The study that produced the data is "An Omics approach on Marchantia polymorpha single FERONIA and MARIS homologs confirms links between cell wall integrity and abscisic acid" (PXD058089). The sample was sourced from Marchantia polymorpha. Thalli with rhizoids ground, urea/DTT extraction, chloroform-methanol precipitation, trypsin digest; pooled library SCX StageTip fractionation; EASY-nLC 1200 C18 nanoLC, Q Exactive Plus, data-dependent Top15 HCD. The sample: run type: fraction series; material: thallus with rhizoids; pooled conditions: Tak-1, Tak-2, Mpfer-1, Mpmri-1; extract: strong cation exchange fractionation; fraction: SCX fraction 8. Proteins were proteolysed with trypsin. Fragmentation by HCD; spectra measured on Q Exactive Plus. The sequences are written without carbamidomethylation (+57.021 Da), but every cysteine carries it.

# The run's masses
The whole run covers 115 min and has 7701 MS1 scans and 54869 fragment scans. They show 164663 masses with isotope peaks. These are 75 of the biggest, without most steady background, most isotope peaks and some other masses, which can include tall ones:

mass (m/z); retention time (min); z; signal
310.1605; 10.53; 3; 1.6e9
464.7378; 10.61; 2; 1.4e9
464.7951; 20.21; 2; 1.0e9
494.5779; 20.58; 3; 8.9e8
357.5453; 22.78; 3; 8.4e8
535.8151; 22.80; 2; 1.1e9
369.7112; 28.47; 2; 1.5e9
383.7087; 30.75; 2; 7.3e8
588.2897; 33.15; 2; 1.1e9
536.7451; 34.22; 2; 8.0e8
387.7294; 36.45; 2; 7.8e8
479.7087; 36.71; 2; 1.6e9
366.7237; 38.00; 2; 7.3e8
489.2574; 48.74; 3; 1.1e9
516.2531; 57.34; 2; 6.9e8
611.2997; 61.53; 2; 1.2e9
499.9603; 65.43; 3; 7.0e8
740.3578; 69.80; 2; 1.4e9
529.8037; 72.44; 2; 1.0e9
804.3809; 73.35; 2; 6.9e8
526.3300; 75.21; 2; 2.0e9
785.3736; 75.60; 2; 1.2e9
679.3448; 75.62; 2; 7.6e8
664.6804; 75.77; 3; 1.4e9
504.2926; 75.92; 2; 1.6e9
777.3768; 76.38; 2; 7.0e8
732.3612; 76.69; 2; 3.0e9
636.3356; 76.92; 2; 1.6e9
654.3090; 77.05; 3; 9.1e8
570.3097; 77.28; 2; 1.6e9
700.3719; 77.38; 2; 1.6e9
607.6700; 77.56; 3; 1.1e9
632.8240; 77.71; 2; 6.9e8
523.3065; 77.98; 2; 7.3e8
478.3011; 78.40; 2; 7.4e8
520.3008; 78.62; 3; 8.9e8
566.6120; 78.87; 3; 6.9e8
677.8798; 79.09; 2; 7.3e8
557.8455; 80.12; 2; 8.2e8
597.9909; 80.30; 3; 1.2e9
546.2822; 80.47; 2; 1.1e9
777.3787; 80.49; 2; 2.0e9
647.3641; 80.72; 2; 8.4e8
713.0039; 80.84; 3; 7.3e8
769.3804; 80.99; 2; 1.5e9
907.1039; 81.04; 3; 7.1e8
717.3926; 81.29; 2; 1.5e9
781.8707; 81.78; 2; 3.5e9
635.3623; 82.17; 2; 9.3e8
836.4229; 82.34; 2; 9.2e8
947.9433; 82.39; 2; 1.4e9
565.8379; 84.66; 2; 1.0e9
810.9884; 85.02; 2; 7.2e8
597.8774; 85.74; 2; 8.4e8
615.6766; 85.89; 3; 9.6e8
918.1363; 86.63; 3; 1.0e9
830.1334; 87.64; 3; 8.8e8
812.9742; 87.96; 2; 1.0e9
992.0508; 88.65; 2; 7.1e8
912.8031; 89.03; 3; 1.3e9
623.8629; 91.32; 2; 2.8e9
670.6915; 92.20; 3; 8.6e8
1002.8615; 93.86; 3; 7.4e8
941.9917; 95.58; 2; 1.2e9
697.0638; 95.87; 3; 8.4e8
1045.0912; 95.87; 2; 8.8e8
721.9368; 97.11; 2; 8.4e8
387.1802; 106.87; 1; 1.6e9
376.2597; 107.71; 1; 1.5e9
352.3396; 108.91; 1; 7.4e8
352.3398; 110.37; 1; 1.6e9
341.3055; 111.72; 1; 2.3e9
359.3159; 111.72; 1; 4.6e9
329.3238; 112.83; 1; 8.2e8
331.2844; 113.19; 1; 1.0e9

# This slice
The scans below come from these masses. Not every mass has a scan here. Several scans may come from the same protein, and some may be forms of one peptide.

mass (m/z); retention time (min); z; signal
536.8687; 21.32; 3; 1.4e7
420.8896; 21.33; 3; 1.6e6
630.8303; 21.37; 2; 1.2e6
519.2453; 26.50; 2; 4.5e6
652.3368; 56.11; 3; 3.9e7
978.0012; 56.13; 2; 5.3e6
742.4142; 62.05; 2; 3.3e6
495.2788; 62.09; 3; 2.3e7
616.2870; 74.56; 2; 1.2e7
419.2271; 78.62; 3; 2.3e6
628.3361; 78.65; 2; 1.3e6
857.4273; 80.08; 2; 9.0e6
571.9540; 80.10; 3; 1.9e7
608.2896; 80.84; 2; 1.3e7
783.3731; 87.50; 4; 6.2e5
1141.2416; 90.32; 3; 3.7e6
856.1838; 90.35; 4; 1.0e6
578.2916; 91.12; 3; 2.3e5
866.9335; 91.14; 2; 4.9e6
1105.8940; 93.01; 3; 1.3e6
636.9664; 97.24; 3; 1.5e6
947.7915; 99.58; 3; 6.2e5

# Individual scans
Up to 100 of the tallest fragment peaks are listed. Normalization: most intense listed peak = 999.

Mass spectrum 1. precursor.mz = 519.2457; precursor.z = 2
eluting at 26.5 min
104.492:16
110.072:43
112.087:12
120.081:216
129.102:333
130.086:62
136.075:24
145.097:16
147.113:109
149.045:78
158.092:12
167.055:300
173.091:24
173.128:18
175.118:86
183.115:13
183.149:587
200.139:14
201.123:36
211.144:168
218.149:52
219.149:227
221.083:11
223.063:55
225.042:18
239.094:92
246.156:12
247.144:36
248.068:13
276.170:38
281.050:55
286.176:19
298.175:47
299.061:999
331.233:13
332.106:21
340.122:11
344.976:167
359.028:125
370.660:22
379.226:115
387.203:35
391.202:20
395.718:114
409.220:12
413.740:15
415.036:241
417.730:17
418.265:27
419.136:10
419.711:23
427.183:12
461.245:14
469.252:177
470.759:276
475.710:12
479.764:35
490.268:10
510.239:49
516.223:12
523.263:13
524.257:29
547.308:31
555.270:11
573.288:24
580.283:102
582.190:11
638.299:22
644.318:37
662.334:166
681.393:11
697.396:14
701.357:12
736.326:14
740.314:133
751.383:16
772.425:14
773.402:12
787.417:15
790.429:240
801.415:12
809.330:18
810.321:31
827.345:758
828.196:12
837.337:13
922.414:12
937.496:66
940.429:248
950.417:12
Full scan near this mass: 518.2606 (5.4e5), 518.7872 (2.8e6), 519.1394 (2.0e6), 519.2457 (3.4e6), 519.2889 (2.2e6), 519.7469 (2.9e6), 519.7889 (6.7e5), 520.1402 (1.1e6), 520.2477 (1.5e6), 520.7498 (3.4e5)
Interpreted peaks:
827.345 y7
183.149 a2
940.429 y8
211.144 b2
740.314 y6
580.283 y5
175.118 y1
510.239 p-H2O²⁺
298.175 b3
810.321 y7-NH3
136.075 imm. Y
370.660 y6²⁺
809.330 y7-H2O
523.263 y4
112.087 imm. R-NH3
246.156 y2
409.220 y3
922.414 y8-H2O
158.092 y1-NH3
419.136 internal-SCGN
Top hit: PLSCGNYAR (high, 99%)

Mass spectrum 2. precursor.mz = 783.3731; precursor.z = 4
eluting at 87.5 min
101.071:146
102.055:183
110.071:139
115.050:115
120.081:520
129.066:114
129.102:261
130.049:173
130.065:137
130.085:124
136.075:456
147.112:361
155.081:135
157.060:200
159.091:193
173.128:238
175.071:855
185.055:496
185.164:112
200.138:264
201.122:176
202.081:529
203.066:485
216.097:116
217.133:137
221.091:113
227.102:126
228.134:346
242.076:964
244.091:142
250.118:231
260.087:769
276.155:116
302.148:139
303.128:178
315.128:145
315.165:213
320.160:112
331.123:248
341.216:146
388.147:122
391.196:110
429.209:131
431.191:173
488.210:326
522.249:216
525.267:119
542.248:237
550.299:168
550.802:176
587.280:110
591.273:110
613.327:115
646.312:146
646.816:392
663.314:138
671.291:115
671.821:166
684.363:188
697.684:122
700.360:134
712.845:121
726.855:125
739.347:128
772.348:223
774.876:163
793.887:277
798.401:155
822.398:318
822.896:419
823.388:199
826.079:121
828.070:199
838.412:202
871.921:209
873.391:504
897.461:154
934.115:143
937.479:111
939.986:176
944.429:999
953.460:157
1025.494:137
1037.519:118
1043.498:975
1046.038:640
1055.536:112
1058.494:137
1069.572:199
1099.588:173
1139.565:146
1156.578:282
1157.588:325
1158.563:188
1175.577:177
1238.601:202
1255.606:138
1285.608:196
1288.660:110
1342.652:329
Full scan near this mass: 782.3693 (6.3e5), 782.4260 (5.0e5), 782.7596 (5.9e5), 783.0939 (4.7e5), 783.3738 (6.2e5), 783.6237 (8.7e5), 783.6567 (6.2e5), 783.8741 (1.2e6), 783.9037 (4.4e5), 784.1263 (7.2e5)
Interpreted peaks:
944.429 y8
1043.498 y9
242.076 b3-H2O
175.071 a2
260.087 b3
120.081 imm. F
873.391 y7
185.055 b2-H2O
203.066 b2
136.075 imm. Y
822.896 y15²⁺ iso1
147.112 y1
1342.652 y12
1157.588 y10 iso1
822.398 y15²⁺
1156.578 y10
793.887 y14²⁺
129.102 y1-H2O
331.123 b4
173.128 internal-TV-CO
542.248 y4
772.348 y6
522.249 y9²⁺
871.921 y16²⁺
1285.608 y11
159.091 imm. W
102.055 imm. E
303.128 a4
201.122 internal-TV
431.191 internal-PFGE
671.821 y12²⁺
1139.565 y10-NH3
101.071 internal-GA-CO
934.115 y26³⁺
302.148 internal-GPF
110.071 imm. H
663.314 y12-NH3²⁺
1025.494 y9-H2O
155.081 internal-GP
429.209 y11³⁺
130.085 y1-NH3
388.147 b5
216.097 internal-SGA
276.155 y2
671.291 y5
129.066 internal-GA
221.091 internal-GY
320.160 internal-GYV
391.196 internal-AGYV
Top hit: DSGAGYVAWGHSTVVGPFGEIVATTEHEEK (high, 99%)

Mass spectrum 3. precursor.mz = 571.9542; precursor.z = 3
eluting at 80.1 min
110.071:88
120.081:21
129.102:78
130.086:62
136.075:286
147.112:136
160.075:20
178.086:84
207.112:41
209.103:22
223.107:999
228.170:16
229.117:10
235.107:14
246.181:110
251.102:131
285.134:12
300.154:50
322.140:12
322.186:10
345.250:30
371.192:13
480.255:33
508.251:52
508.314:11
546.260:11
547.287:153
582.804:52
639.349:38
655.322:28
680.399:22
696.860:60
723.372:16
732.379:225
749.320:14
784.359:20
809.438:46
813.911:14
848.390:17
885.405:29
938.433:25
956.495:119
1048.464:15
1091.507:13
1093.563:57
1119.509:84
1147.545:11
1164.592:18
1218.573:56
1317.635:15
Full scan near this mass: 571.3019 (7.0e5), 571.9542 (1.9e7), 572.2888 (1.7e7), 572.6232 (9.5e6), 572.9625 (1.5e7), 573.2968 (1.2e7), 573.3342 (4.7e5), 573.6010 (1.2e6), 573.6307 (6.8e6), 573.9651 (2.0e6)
Interpreted peaks:
223.107 a2
136.075 imm. Y
732.379 y13²⁺
547.287 y9²⁺
147.112 y1
251.102 b2
246.181 y2
110.071 imm. H
129.102 y1-H2O
130.086 y1-NH3
696.860 y12²⁺
1093.563 y9
582.804 y10²⁺
300.154 internal-ADL
809.438 y7
207.112 internal-YA-CO
639.349 y11²⁺
345.250 y3
209.103 internal-AH
680.399 y6
120.081 imm. F
1164.592 y10
723.372 y13-H2O²⁺
228.170 y2-H2O
235.107 internal-YA
813.911 y14²⁺
371.192 internal-ADLA
322.140 b3
285.134 internal-HF
508.314 y4
229.117 internal-DL
322.186 internal-LAH
Top hit: SYADLAHFETAYVVK (high, 99%)

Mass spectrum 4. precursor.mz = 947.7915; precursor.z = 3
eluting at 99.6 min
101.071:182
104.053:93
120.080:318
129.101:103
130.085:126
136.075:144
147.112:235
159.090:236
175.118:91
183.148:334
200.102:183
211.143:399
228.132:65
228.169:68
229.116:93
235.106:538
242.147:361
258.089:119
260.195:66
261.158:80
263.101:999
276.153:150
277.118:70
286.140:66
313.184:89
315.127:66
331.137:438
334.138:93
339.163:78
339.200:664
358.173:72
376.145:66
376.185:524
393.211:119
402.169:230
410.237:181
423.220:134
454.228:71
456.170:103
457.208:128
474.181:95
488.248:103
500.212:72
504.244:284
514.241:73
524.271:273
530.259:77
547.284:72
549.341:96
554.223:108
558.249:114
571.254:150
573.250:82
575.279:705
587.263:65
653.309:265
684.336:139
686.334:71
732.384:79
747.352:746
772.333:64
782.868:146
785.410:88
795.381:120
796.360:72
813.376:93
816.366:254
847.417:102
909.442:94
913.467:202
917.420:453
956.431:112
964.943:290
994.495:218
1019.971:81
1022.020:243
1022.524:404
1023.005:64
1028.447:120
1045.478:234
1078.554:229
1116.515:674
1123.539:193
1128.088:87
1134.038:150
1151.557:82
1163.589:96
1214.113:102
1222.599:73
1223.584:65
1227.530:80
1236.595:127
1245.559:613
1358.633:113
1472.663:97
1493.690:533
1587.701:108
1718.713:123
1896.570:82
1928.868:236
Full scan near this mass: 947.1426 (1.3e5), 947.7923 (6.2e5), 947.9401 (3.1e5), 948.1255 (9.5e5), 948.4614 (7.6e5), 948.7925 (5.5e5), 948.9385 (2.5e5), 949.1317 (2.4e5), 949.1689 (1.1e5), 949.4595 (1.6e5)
Interpreted peaks:
263.101 b2
575.279 b5
1116.515 y9
339.200 internal-PLQ
1245.559 y10
235.106 a2
376.185 b3
917.420 y7
211.143 internal-PL
242.147 internal-LQ
183.148 internal-PL-CO
120.080 imm. F
964.943 y16²⁺
504.244 b4
524.271 y4
653.309 y5
816.366 y6
1928.868 y16
147.112 y1
1045.478 y8
913.467 b8
200.102 internal-QA
101.071 imm. Q
410.237 internal-LQAP
1134.038 y19²⁺
276.153 y2
571.254 internal-PLMDN
136.075 imm. Y
684.336 internal-PLMDNL
423.220 y3
457.208 internal-PLMD
130.085 y1-NH3
1028.447 y8-NH3
558.249 b5-NH3
1358.633 y11
956.431 y16-NH3²⁺
1587.701 y13
129.101 y1-H2O
1472.663 y12
909.442 y23³⁺
104.053 imm. M
313.184 internal-LQA
785.410 b7
1019.971 y17-H2O²⁺
261.158 internal-FL
1227.530 y10-H2O
514.241 y8-H2O²⁺
547.284 a5
358.173 b3-H2O
277.118 internal-FE
228.132 internal-NL
Top hit: DFLQAPLQPLMDNLEAQTYETFEK (high, 99%)

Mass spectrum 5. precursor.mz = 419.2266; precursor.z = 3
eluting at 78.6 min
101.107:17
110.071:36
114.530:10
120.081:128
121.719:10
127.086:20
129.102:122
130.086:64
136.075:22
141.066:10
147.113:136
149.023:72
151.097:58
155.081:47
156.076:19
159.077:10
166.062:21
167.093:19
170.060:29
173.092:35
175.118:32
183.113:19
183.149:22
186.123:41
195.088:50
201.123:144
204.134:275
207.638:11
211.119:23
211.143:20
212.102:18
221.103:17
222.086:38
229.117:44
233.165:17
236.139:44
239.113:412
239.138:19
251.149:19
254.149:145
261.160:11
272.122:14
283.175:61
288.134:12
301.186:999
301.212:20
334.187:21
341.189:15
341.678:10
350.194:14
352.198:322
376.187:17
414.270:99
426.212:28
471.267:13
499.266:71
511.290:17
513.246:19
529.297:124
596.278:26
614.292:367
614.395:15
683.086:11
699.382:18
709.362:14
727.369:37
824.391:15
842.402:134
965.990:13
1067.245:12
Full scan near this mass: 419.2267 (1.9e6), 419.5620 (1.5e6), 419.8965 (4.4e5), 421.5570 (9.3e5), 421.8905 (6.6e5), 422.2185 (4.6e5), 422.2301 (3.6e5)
Interpreted peaks:
301.186 y3
239.113 b2
614.292 b5
352.198 b3
204.134 y2
201.123 internal-DI-CO
147.113 y1
842.402 b7
120.081 imm. F
529.297 y5
129.102 y1-H2O
414.270 y4
499.266 b4
130.086 y1-NH3
283.175 y3-H2O
151.097 y3²⁺
155.081 internal-PG
229.117 internal-DI
186.123 y2-H2O
727.369 b6
110.071 imm. H
596.278 b5-H2O
211.119 a2
183.149 internal-IP-CO
334.187 b3-H2O
211.143 internal-IP
127.086 internal-PG-CO
513.246 internal-HLFD
251.149 internal-HL
699.382 a6
511.290 y5-H2O
221.103 b2-H2O
101.107 imm. K
233.165 internal-LF-CO
376.187 internal-LFD
824.391 b7-H2O
709.362 b6-H2O
261.160 internal-LF
207.638 y4²⁺
Top hit: THLFDIDIPGK (high, 99%)

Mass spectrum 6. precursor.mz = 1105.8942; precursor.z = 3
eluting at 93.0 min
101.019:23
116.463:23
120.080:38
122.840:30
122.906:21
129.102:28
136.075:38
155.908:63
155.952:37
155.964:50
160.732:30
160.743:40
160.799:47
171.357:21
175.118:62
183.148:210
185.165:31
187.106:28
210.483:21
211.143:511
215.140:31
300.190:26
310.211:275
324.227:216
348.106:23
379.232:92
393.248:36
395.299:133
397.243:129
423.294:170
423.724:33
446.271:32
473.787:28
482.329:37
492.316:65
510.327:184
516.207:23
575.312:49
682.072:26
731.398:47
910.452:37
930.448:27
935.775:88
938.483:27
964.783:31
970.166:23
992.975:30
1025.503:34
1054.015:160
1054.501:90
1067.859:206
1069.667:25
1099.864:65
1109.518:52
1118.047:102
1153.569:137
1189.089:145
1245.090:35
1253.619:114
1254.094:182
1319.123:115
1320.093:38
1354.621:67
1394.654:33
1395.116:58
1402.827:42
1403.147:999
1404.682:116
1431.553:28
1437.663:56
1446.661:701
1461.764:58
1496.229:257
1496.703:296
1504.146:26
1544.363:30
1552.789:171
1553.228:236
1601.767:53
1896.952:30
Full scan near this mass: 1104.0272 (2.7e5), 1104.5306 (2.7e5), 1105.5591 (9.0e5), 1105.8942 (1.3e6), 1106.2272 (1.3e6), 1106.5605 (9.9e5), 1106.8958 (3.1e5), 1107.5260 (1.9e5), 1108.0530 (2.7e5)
Interpreted peaks:
1403.147 y25²⁺
1446.661 y26²⁺
211.143 b2
310.211 internal-PLV
1496.229 y27²⁺
324.227 b3
183.148 a2
1067.859 y29³⁺
510.327 b5
423.294 b4
1054.015 y18²⁺
1189.089 y21²⁺
1153.569 y20²⁺
395.299 a4
397.243 internal-PLVS
1319.123 y23²⁺
1253.619 y22²⁺
1118.047 y19²⁺
1354.621 y24²⁺
1099.864 p-NH3³⁺
492.316 b5-H2O
175.118 y1
1437.663 y26-H2O²⁺
1109.518 y19-NH3²⁺
575.312 y5
731.398 y12²⁺
120.080 imm. F
910.452 y15²⁺
482.329 a5
1245.090 y22-NH3²⁺
1025.503 y17²⁺
1394.654 y25-NH3²⁺
423.724 y7²⁺
446.271 y4
215.140 internal-IT
187.106 internal-VS
300.190 internal-LVS
Top hit: IPLVSPAMEAAQGTENEDLLFLERDEITGR at M+1 (high, 99%)

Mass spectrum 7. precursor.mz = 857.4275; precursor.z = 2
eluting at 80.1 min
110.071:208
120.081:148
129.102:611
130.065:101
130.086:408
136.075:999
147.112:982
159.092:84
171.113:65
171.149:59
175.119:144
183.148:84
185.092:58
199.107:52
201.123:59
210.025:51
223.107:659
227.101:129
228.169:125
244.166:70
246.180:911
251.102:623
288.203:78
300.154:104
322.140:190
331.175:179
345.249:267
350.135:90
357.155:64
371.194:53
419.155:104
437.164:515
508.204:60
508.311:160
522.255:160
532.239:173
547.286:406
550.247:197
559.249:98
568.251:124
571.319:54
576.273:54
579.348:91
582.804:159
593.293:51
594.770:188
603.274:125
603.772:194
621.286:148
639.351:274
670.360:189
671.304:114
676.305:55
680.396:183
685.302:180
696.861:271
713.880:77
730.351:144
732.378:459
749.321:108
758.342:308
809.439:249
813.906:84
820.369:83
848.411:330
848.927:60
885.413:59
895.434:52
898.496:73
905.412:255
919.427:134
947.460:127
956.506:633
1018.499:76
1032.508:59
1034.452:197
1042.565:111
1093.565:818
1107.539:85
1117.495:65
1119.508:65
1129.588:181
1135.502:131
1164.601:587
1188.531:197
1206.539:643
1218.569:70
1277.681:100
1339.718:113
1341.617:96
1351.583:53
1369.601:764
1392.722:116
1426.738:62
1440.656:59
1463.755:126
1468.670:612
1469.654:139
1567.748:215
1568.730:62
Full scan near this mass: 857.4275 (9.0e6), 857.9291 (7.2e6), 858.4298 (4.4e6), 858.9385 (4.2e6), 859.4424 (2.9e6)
Same neutral mass as scan 3, at another charge and at about the same time. Recurring here: that scan's y9, y9²⁺, y10, y10²⁺, y11²⁺, y12²⁺, y13²⁺ and y14²⁺.
Interpreted peaks:
136.075 imm. Y
147.112 y1
246.180 y2
1093.565 y9
1369.601 b12
223.107 a2
1206.539 b11
956.506 y8
251.102 b2
1468.670 b13
129.102 y1-H2O
1164.601 y10
437.164 b4
732.378 y13²⁺
130.086 y1-NH3
547.286 y9²⁺
758.342 b7
639.351 y11²⁺
696.861 y12²⁺
345.249 y3
905.412 b8
809.439 y7
1567.748 b14
110.071 imm. H
1188.531 b11-H2O
550.247 b5
1034.452 b9
603.772 b11²⁺
322.140 b3
594.770 b11-H2O²⁺
680.396 y6
685.302 b12²⁺
532.239 b5-H2O
508.311 y4
522.255 a5
582.804 y10²⁺
120.081 imm. F
621.286 b6
730.351 a7
1135.502 b10
1463.755 y13
228.169 y2-H2O
603.274 b6-H2O
568.251 b10²⁺
1392.722 y12
419.155 b4-H2O
300.154 internal-ADL
1277.681 y11
559.249 b10-H2O²⁺
579.348 y5
350.135 internal-YAD
813.906 y14²⁺
1117.495 b10-H2O
676.305 b12-H2O²⁺
371.194 internal-ADLA
1351.583 b12-H2O
593.293 a6
Top hit: SYADLAHFETAYVVK (high, 99%)

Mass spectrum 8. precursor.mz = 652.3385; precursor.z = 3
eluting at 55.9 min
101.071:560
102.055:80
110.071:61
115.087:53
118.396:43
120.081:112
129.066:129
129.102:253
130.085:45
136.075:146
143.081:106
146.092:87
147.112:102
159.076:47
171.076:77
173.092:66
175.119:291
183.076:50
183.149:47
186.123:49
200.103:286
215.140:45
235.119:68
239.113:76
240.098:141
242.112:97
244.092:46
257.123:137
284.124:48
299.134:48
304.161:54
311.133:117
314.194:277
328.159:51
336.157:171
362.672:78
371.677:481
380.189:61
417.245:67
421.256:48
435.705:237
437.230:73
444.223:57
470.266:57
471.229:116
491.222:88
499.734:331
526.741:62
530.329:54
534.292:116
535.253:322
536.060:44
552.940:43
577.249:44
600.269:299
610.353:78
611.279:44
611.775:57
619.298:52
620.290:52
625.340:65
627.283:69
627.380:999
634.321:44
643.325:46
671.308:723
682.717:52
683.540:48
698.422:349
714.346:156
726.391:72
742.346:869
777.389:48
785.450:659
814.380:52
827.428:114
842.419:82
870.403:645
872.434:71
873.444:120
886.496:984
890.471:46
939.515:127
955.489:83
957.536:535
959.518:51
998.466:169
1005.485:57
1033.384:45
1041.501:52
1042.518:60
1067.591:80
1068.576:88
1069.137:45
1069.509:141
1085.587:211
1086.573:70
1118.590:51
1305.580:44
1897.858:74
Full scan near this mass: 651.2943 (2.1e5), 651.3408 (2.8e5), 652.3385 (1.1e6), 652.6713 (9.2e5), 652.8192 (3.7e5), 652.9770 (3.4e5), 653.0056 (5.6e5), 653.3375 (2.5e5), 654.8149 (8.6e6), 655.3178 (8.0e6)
Interpreted peaks:
627.380 y5
886.496 y8
742.346 b7
671.308 b6
785.450 y7
870.403 b8
101.071 imm. Q
957.536 y9
371.677 b7²⁺
698.422 y6
499.734 b9²⁺
535.253 b10²⁺
600.269 b5
175.119 y1
200.103 internal-AQ
314.194 y5²⁺
435.705 b8²⁺
1085.587 y10
336.157 b6²⁺
998.466 b9
714.346 a7
1069.509 b10
257.123 internal-QQ
939.515 y9-H2O
534.292 y10-H2O²⁺
471.229 b4
143.081 internal-AA
491.222 b9-NH3²⁺
102.055 imm. E
1067.591 y10-H2O
610.353 y5-NH3
362.672 b7-H2O²⁺
417.245 y3
173.092 internal-AT
526.741 b10-NH3²⁺
470.266 y9-H2O²⁺
530.329 y4
304.161 y2
115.087 internal-AA-CO
1041.501 a10
620.290 b12-H2O²⁺
328.159 internal-AQQ
159.076 internal-SA
Top hit: NRAEEAAQQATSAPLIER (high, 99%)

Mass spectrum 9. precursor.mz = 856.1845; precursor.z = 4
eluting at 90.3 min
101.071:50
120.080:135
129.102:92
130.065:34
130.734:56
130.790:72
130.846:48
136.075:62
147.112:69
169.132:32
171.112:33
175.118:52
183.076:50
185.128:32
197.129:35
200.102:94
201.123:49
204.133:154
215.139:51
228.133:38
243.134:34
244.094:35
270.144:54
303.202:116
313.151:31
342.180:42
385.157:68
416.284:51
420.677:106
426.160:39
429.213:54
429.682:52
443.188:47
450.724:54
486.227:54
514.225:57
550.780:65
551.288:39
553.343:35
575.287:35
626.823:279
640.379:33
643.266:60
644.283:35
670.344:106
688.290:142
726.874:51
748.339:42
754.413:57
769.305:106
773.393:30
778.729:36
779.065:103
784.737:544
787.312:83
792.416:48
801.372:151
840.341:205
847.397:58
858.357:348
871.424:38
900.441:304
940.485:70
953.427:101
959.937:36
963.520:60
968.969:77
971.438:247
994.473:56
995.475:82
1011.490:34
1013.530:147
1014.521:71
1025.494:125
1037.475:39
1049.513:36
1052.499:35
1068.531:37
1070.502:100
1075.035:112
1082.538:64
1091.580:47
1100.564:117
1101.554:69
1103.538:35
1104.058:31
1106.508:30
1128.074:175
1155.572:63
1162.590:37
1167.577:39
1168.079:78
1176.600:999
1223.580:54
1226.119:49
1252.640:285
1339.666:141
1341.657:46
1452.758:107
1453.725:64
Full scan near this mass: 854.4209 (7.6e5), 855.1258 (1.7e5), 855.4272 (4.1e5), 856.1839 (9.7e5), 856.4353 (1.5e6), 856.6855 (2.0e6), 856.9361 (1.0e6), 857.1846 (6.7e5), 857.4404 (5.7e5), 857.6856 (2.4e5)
Interpreted peaks:
1176.600 y22²⁺
784.737 y22³⁺
858.357 b9
1252.640 y11
626.823 y11²⁺
971.438 b10
840.341 b9-H2O
1128.074 y21²⁺
204.133 y2
1339.666 y12
120.080 imm. F
303.202 y3
1452.758 y13
670.344 y12²⁺
769.305 b8-H2O
953.427 b10-H2O
1070.502 b11
200.102 b2
129.102 y1-H2O
787.312 b8
1168.079 y22-NH3²⁺
940.485 y8
147.112 y1
1155.572 y10
643.266 b6
754.413 y7
514.225 b5
429.213 internal-PPFS
486.227 a5
416.284 y4
726.874 y13²⁺
101.071 imm. Q
183.076 b2-NH3
1226.119 y23²⁺
201.123 internal-LS
443.188 b4
342.180 internal-PPF
426.160 b4-NH3
1167.577 b12
197.129 internal-VP
1052.499 b11-H2O
553.343 y5
640.379 y6
169.132 internal-VP-CO
185.128 internal-AI
313.151 internal-PSQ
Top hit: AQQDAEGSAIVPPFSGSDLVLSPSQWNSHIVGK (high, 99%)

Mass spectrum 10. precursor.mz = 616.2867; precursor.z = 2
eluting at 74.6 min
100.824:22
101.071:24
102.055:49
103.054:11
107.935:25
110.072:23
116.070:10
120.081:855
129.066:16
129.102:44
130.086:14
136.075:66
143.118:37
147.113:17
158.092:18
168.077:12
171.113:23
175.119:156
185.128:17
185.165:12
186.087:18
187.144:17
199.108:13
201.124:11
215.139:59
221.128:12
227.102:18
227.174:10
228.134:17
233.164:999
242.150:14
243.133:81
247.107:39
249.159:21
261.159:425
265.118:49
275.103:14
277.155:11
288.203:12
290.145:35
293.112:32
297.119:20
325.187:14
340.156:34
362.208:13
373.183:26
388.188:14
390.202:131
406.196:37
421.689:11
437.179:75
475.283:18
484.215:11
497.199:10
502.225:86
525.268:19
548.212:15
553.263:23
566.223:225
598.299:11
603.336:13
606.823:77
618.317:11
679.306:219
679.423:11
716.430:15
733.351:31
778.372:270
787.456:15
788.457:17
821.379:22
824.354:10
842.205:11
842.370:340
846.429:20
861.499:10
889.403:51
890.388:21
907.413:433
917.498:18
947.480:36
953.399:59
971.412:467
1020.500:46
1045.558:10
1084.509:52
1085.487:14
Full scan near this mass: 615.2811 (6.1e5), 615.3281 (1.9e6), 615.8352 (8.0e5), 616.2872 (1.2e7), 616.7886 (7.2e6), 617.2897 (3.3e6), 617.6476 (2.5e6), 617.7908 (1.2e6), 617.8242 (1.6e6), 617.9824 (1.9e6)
Interpreted peaks:
233.164 a2
120.081 imm. F
971.412 y7
907.413 y7-CH4SO
261.159 b2
842.370 y6
778.372 y6-CH4SO
566.223 y4
679.306 y5
175.119 y1
390.202 b3
502.225 y4-CH4SO
243.133 internal-LE
437.179 y3
136.075 imm. Y
953.399 y7-H2O
215.139 internal-LE-CO
102.055 imm. E
265.118 internal-EY-CO
1020.500 y8-CH4SO
406.196 internal-LEY
290.145 y2
340.156 y5²⁺
293.112 internal-EY
373.183 y3-CH4SO
553.263 b4
249.159 internal-YL-CO
525.268 a4
158.092 y1-NH3
548.212 y4-H2O
388.188 internal-LEY-H2O
275.103 y4-NH3²⁺
362.208 a3
277.155 internal-YL
421.689 y6²⁺
824.354 y6-H2O
Top hit: FLEYLEM[Oxidation]DR (high, 99%)

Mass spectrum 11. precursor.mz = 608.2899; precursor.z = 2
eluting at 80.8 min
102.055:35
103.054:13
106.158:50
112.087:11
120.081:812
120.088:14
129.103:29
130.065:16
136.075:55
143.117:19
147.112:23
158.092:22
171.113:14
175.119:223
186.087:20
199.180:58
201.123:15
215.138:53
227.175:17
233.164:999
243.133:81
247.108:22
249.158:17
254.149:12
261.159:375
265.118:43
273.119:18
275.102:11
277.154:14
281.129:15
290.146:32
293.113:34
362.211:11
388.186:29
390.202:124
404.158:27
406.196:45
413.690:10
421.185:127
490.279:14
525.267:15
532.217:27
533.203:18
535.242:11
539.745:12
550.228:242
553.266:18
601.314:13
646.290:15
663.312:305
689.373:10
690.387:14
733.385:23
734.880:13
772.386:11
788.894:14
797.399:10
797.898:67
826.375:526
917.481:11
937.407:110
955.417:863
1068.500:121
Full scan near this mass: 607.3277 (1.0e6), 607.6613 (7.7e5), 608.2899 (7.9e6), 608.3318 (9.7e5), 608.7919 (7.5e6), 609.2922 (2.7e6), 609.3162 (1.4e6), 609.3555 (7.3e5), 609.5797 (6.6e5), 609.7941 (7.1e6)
Compared with scan 10, this peptide measures about 15.99 Da lighter. Recurring here: that scan's b2, b3, b4, y1 and y2. Shifted by that mass, divided by the ion's charge: scan 10's y3 to 421.185, y4 to 550.228, y5 to 663.312, y6 to 826.375, y6²⁺ to 413.690.
Interpreted peaks:
233.164 a2
955.417 y7
120.081 imm. F
826.375 y6
261.159 b2
663.312 y5
550.228 y4
175.119 y1
421.185 y3
390.202 b3
1068.500 y8
937.407 y7-H2O
243.133 internal-LE
136.075 imm. Y
215.138 internal-LE-CO
406.196 internal-LEY
265.118 internal-EY-CO
102.055 imm. E
293.113 internal-EY
290.146 y2
388.186 internal-LEY-H2O
404.158 y3-NH3
532.217 y4-H2O
158.092 y1-NH3
553.266 b4
273.119 y2-NH3
533.203 y4-NH3
249.158 internal-YL-CO
646.290 y5-NH3
525.267 a4
277.154 internal-YL
535.242 internal-EYLE
275.102 internal-EY-H2O
362.211 a3
112.087 imm. R-NH3
413.690 y6²⁺
Top hit: FLEYLEMDR (high, 99%)

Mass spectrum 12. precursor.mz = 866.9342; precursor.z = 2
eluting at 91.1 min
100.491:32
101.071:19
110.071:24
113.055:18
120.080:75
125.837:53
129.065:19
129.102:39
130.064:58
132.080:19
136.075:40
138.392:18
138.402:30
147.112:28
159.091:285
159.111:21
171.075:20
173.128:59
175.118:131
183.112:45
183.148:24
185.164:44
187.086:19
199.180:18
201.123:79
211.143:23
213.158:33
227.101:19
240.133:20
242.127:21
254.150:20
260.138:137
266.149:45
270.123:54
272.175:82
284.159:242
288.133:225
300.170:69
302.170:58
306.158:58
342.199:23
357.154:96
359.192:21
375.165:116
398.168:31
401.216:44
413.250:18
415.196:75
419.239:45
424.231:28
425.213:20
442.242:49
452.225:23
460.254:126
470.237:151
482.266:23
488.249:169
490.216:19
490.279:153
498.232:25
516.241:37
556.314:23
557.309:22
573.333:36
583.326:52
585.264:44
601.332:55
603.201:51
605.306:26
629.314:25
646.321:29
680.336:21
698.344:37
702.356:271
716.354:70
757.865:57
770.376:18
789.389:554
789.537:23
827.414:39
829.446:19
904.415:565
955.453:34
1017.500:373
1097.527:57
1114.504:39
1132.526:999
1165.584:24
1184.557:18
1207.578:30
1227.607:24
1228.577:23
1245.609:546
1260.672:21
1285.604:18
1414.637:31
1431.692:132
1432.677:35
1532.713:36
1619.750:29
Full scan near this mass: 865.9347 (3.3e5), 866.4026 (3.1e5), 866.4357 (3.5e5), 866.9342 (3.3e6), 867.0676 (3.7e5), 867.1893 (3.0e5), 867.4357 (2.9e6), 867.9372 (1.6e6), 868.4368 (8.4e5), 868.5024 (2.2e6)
Interpreted peaks:
1132.526 y10
904.415 y8
789.389 y7
1245.609 y11
1017.500 y9
159.091 imm. W
702.356 y6
284.159 b3-H2O
288.133 internal-TW
488.249 b4
490.279 y4
470.237 b4-H2O
260.138 internal-TW-CO
1431.692 y12
175.118 y1
460.254 a4
375.165 internal-STW
357.154 internal-STW-H2O
272.175 internal-WL-CO
201.123 b2
415.196 internal-WLD
716.354 b6
300.170 internal-WL
173.128 a2
306.158 y2
302.170 b3
757.865 y13-H2O²⁺
601.332 b5
270.123 internal-TW-H2O
583.326 b5-H2O
419.239 y3
183.112 b2-H2O
401.216 internal-TWL
516.241 internal-TWLD
698.344 b6-H2O
573.333 a5
605.306 y5
1227.607 y11-H2O
342.199 internal-LDL
1228.577 y11-NH3
829.446 b7
Top hit: ISTWLDLDSPDALMR (high, 99%)

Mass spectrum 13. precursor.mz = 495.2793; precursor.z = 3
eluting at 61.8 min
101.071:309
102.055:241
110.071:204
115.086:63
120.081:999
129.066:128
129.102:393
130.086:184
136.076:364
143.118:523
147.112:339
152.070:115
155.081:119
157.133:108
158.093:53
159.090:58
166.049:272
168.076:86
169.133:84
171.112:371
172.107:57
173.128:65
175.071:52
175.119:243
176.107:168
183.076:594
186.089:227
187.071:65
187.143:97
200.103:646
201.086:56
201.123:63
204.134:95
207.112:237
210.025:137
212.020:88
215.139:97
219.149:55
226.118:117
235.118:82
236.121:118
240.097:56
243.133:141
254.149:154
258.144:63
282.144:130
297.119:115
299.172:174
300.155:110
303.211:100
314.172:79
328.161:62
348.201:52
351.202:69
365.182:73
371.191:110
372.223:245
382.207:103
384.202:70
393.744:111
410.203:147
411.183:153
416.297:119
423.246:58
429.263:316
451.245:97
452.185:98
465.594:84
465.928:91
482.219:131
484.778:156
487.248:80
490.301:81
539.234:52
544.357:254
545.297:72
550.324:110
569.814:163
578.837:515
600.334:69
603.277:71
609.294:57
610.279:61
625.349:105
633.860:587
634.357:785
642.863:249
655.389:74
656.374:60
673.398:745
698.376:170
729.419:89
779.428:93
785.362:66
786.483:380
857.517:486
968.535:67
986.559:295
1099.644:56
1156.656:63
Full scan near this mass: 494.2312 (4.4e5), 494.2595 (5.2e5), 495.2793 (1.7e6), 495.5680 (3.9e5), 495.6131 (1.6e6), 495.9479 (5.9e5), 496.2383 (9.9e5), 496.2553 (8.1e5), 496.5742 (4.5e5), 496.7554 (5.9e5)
Interpreted peaks:
634.357 y11-NH3²⁺
673.398 y5
200.103 b2
183.076 b2-NH3
633.860 y11-H2O²⁺
143.118 internal-GL-CO
578.837 y10²⁺
857.517 y7
129.102 y1-H2O
786.483 y6
171.112 internal-GL
147.112 y1
429.263 y7²⁺
101.071 imm. Q
986.559 y8
544.357 y4
642.863 y11²⁺
102.055 imm. E
130.086 y1-NH3
299.172 internal-QGL
698.376 y12-NH3²⁺
484.778 y8-H2O²⁺
243.133 internal-LE
282.144 internal-GLE-H2O
416.297 y3
393.744 y6²⁺
550.324 y9²⁺
371.191 internal-IEQ
300.155 internal-GLE
303.211 y2
215.139 internal-LE-CO
314.172 internal-LEA
655.389 y5-H2O
1156.656 y10
328.161 b3
610.279 b6-NH3
656.374 y5-NH3
172.107 a2
609.294 b6-H2O
1099.644 y9
201.086 internal-EA
Top hit: AQQGLEAIEQLRK (high, 99%)

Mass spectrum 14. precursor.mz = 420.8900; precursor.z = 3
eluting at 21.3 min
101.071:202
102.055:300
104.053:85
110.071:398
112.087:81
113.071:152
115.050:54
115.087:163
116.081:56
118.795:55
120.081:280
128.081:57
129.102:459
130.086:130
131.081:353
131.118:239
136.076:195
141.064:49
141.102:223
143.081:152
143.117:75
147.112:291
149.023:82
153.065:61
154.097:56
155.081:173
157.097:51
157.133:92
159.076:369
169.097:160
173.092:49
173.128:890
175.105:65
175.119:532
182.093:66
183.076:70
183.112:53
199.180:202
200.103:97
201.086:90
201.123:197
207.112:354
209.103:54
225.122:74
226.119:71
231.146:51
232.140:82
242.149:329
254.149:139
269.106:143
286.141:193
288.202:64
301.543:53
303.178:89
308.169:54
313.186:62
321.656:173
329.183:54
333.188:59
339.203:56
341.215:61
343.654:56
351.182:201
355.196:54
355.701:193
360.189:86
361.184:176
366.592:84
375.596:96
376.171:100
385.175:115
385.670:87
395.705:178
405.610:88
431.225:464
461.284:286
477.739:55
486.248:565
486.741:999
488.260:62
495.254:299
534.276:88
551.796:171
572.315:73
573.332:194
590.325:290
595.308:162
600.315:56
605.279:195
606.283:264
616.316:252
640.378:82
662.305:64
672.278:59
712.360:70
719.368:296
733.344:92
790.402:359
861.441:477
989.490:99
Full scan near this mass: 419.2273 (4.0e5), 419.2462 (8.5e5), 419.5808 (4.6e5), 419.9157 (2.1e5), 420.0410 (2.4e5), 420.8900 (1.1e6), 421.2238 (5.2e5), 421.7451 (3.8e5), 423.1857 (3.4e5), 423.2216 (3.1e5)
Interpreted peaks:
486.741 y9-NH3²⁺
486.248 y9-H2O²⁺
861.441 y8
431.225 y8²⁺
129.102 y1-H2O
159.076 b2
790.402 y7
131.081 a2
102.055 imm. E
495.254 y9²⁺
719.368 y6
147.112 y1
590.325 y5
461.284 y4
101.071 imm. Q
351.182 y6-H2O²⁺
395.705 y7²⁺
551.796 y10²⁺
595.308 y11²⁺
254.149 b3-H2O
130.086 y1-NH3
989.490 y9
360.189 y6²⁺
112.087 imm. R-NH3
572.315 y5-H2O
313.186 internal-LQA
329.183 internal-SLQ
231.146 y4²⁺
141.064 b2-H2O
Top hit: ASLQAAEETGRK (high, 99%)

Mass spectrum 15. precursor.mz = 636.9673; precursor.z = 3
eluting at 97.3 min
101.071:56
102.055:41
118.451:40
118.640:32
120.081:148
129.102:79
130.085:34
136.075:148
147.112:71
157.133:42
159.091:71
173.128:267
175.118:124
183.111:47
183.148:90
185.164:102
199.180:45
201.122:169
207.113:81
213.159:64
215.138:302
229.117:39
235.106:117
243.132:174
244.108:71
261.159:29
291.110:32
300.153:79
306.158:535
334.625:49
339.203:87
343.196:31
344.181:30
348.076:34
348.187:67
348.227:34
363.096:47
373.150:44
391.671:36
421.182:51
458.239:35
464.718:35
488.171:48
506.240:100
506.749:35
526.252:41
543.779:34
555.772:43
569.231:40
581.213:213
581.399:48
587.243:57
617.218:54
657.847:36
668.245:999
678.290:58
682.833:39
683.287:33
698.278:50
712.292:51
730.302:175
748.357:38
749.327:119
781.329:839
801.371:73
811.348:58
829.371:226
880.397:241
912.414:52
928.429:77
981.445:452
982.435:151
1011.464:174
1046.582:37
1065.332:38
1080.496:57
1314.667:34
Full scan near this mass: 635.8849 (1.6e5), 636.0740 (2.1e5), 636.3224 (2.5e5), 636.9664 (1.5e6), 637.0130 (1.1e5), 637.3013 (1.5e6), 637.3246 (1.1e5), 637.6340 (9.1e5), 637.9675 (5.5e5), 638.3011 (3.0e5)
Interpreted peaks:
668.245 y5
781.329 y6
306.158 y2
981.445 y8
215.138 a2
173.128 internal-VT-CO
880.397 y7
829.371 b7
581.213 y4
730.302 b6
243.132 b2
1011.464 b9-H2O
201.122 internal-VT
175.118 y1
185.164 internal-VI-CO
300.153 b3
928.429 b8
801.371 a7
244.108 internal-GW
159.091 imm. W
213.159 internal-VI
421.182 y3
712.292 b6-H2O
334.625 y5²⁺
488.171 internal-GWED
183.111 internal-VT-H2O
363.096 internal-SCD
373.150 internal-EGW
102.055 imm. E
291.110 y4²⁺
Top hit: LEGWEDVVTVISCDMR (high, 99%)

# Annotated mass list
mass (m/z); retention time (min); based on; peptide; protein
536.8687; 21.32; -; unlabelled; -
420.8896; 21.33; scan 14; ASLQAAEETGRK; Protein arginine N-methyltransferase (A0A176W3E1)
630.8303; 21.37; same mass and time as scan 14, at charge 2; ASLQAAEETGRK; Protein arginine N-methyltransferase (A0A176W3E1)
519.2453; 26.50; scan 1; PLSCGNYAR; Protein arginine N-methyltransferase (A0A176W3E1)
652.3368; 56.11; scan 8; NRAEEAAQQATSAPLIER; Uncharacterized protein (A0A176WIQ3)
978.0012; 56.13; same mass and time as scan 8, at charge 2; NRAEEAAQQATSAPLIER; Uncharacterized protein (A0A176WIQ3)
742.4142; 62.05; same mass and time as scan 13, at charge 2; AQQGLEAIEQLRK; Uncharacterized protein (A0A176WIQ3)
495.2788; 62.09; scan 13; AQQGLEAIEQLRK; Uncharacterized protein (A0A176WIQ3)
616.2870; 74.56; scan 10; FLEYLEM[Oxidation]DR; AAA+ ATPase domain-containing protein (A0A176W9Q2)
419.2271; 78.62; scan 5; THLFDIDIPGK; CN hydrolase domain-containing protein (A0A176WCS5)
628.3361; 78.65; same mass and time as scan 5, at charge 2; THLFDIDIPGK; CN hydrolase domain-containing protein (A0A176WCS5)
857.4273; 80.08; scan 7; SYADLAHFETAYVVK; Protein arginine N-methyltransferase (A0A176W3E1)
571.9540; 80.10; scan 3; SYADLAHFETAYVVK; Protein arginine N-methyltransferase (A0A176W3E1)
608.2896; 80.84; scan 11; FLEYLEMDR; AAA+ ATPase domain-containing protein (A0A176W9Q2)
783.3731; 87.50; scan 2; DSGAGYVAWGHSTVVGPFGEIVATTEHEEK; CN hydrolase domain-containing protein (A0A176WCS5)
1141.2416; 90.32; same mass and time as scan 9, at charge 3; AQQDAEGSAIVPPFSGSDLVLSPSQWNSHIVGK; Protein arginine N-methyltransferase (A0A176W3E1)
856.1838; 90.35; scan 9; AQQDAEGSAIVPPFSGSDLVLSPSQWNSHIVGK; Protein arginine N-methyltransferase (A0A176W3E1)
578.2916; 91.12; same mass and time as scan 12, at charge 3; ISTWLDLDSPDALMR; Protein arginine N-methyltransferase (A0A176W3E1)
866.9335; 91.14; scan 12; ISTWLDLDSPDALMR; Protein arginine N-methyltransferase (A0A176W3E1)
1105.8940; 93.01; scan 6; IPLVSPAMEAAQGTENEDLLFLERDEITGR at M+1; Protein arginine N-methyltransferase (A0A176W3E1)
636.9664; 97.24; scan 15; LEGWEDVVTVISCDMR; Protein arginine N-methyltransferase (A0A176W3E1)
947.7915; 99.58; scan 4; DFLQAPLQPLMDNLEAQTYETFEK; Protein arginine N-methyltransferase (A0A176W3E1)

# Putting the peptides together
- Scans 1, 3, 4, 6, 7, 9, 12, 14 and 15: 8 peptides of Protein arginine N-methyltransferase (AXG93_2779s1050, A0A176W3E1). These scans cover residues 55-102, 131-139, 180-209, 357-380, 425-436, 458-473 and 538-552 of its 687 residues.
- Scans 2 and 5: 2 peptides of CN hydrolase domain-containing protein (AXG93_773s1560, A0A176WCS5). These scans cover residues 194-204 and 295-324 of its 361 residues.
- Scans 8 and 13: 2 peptides of Uncharacterized protein (AXG93_1913s1900, A0A176WIQ3). These scans cover residues 367-379 and 458-475 of its 587 residues.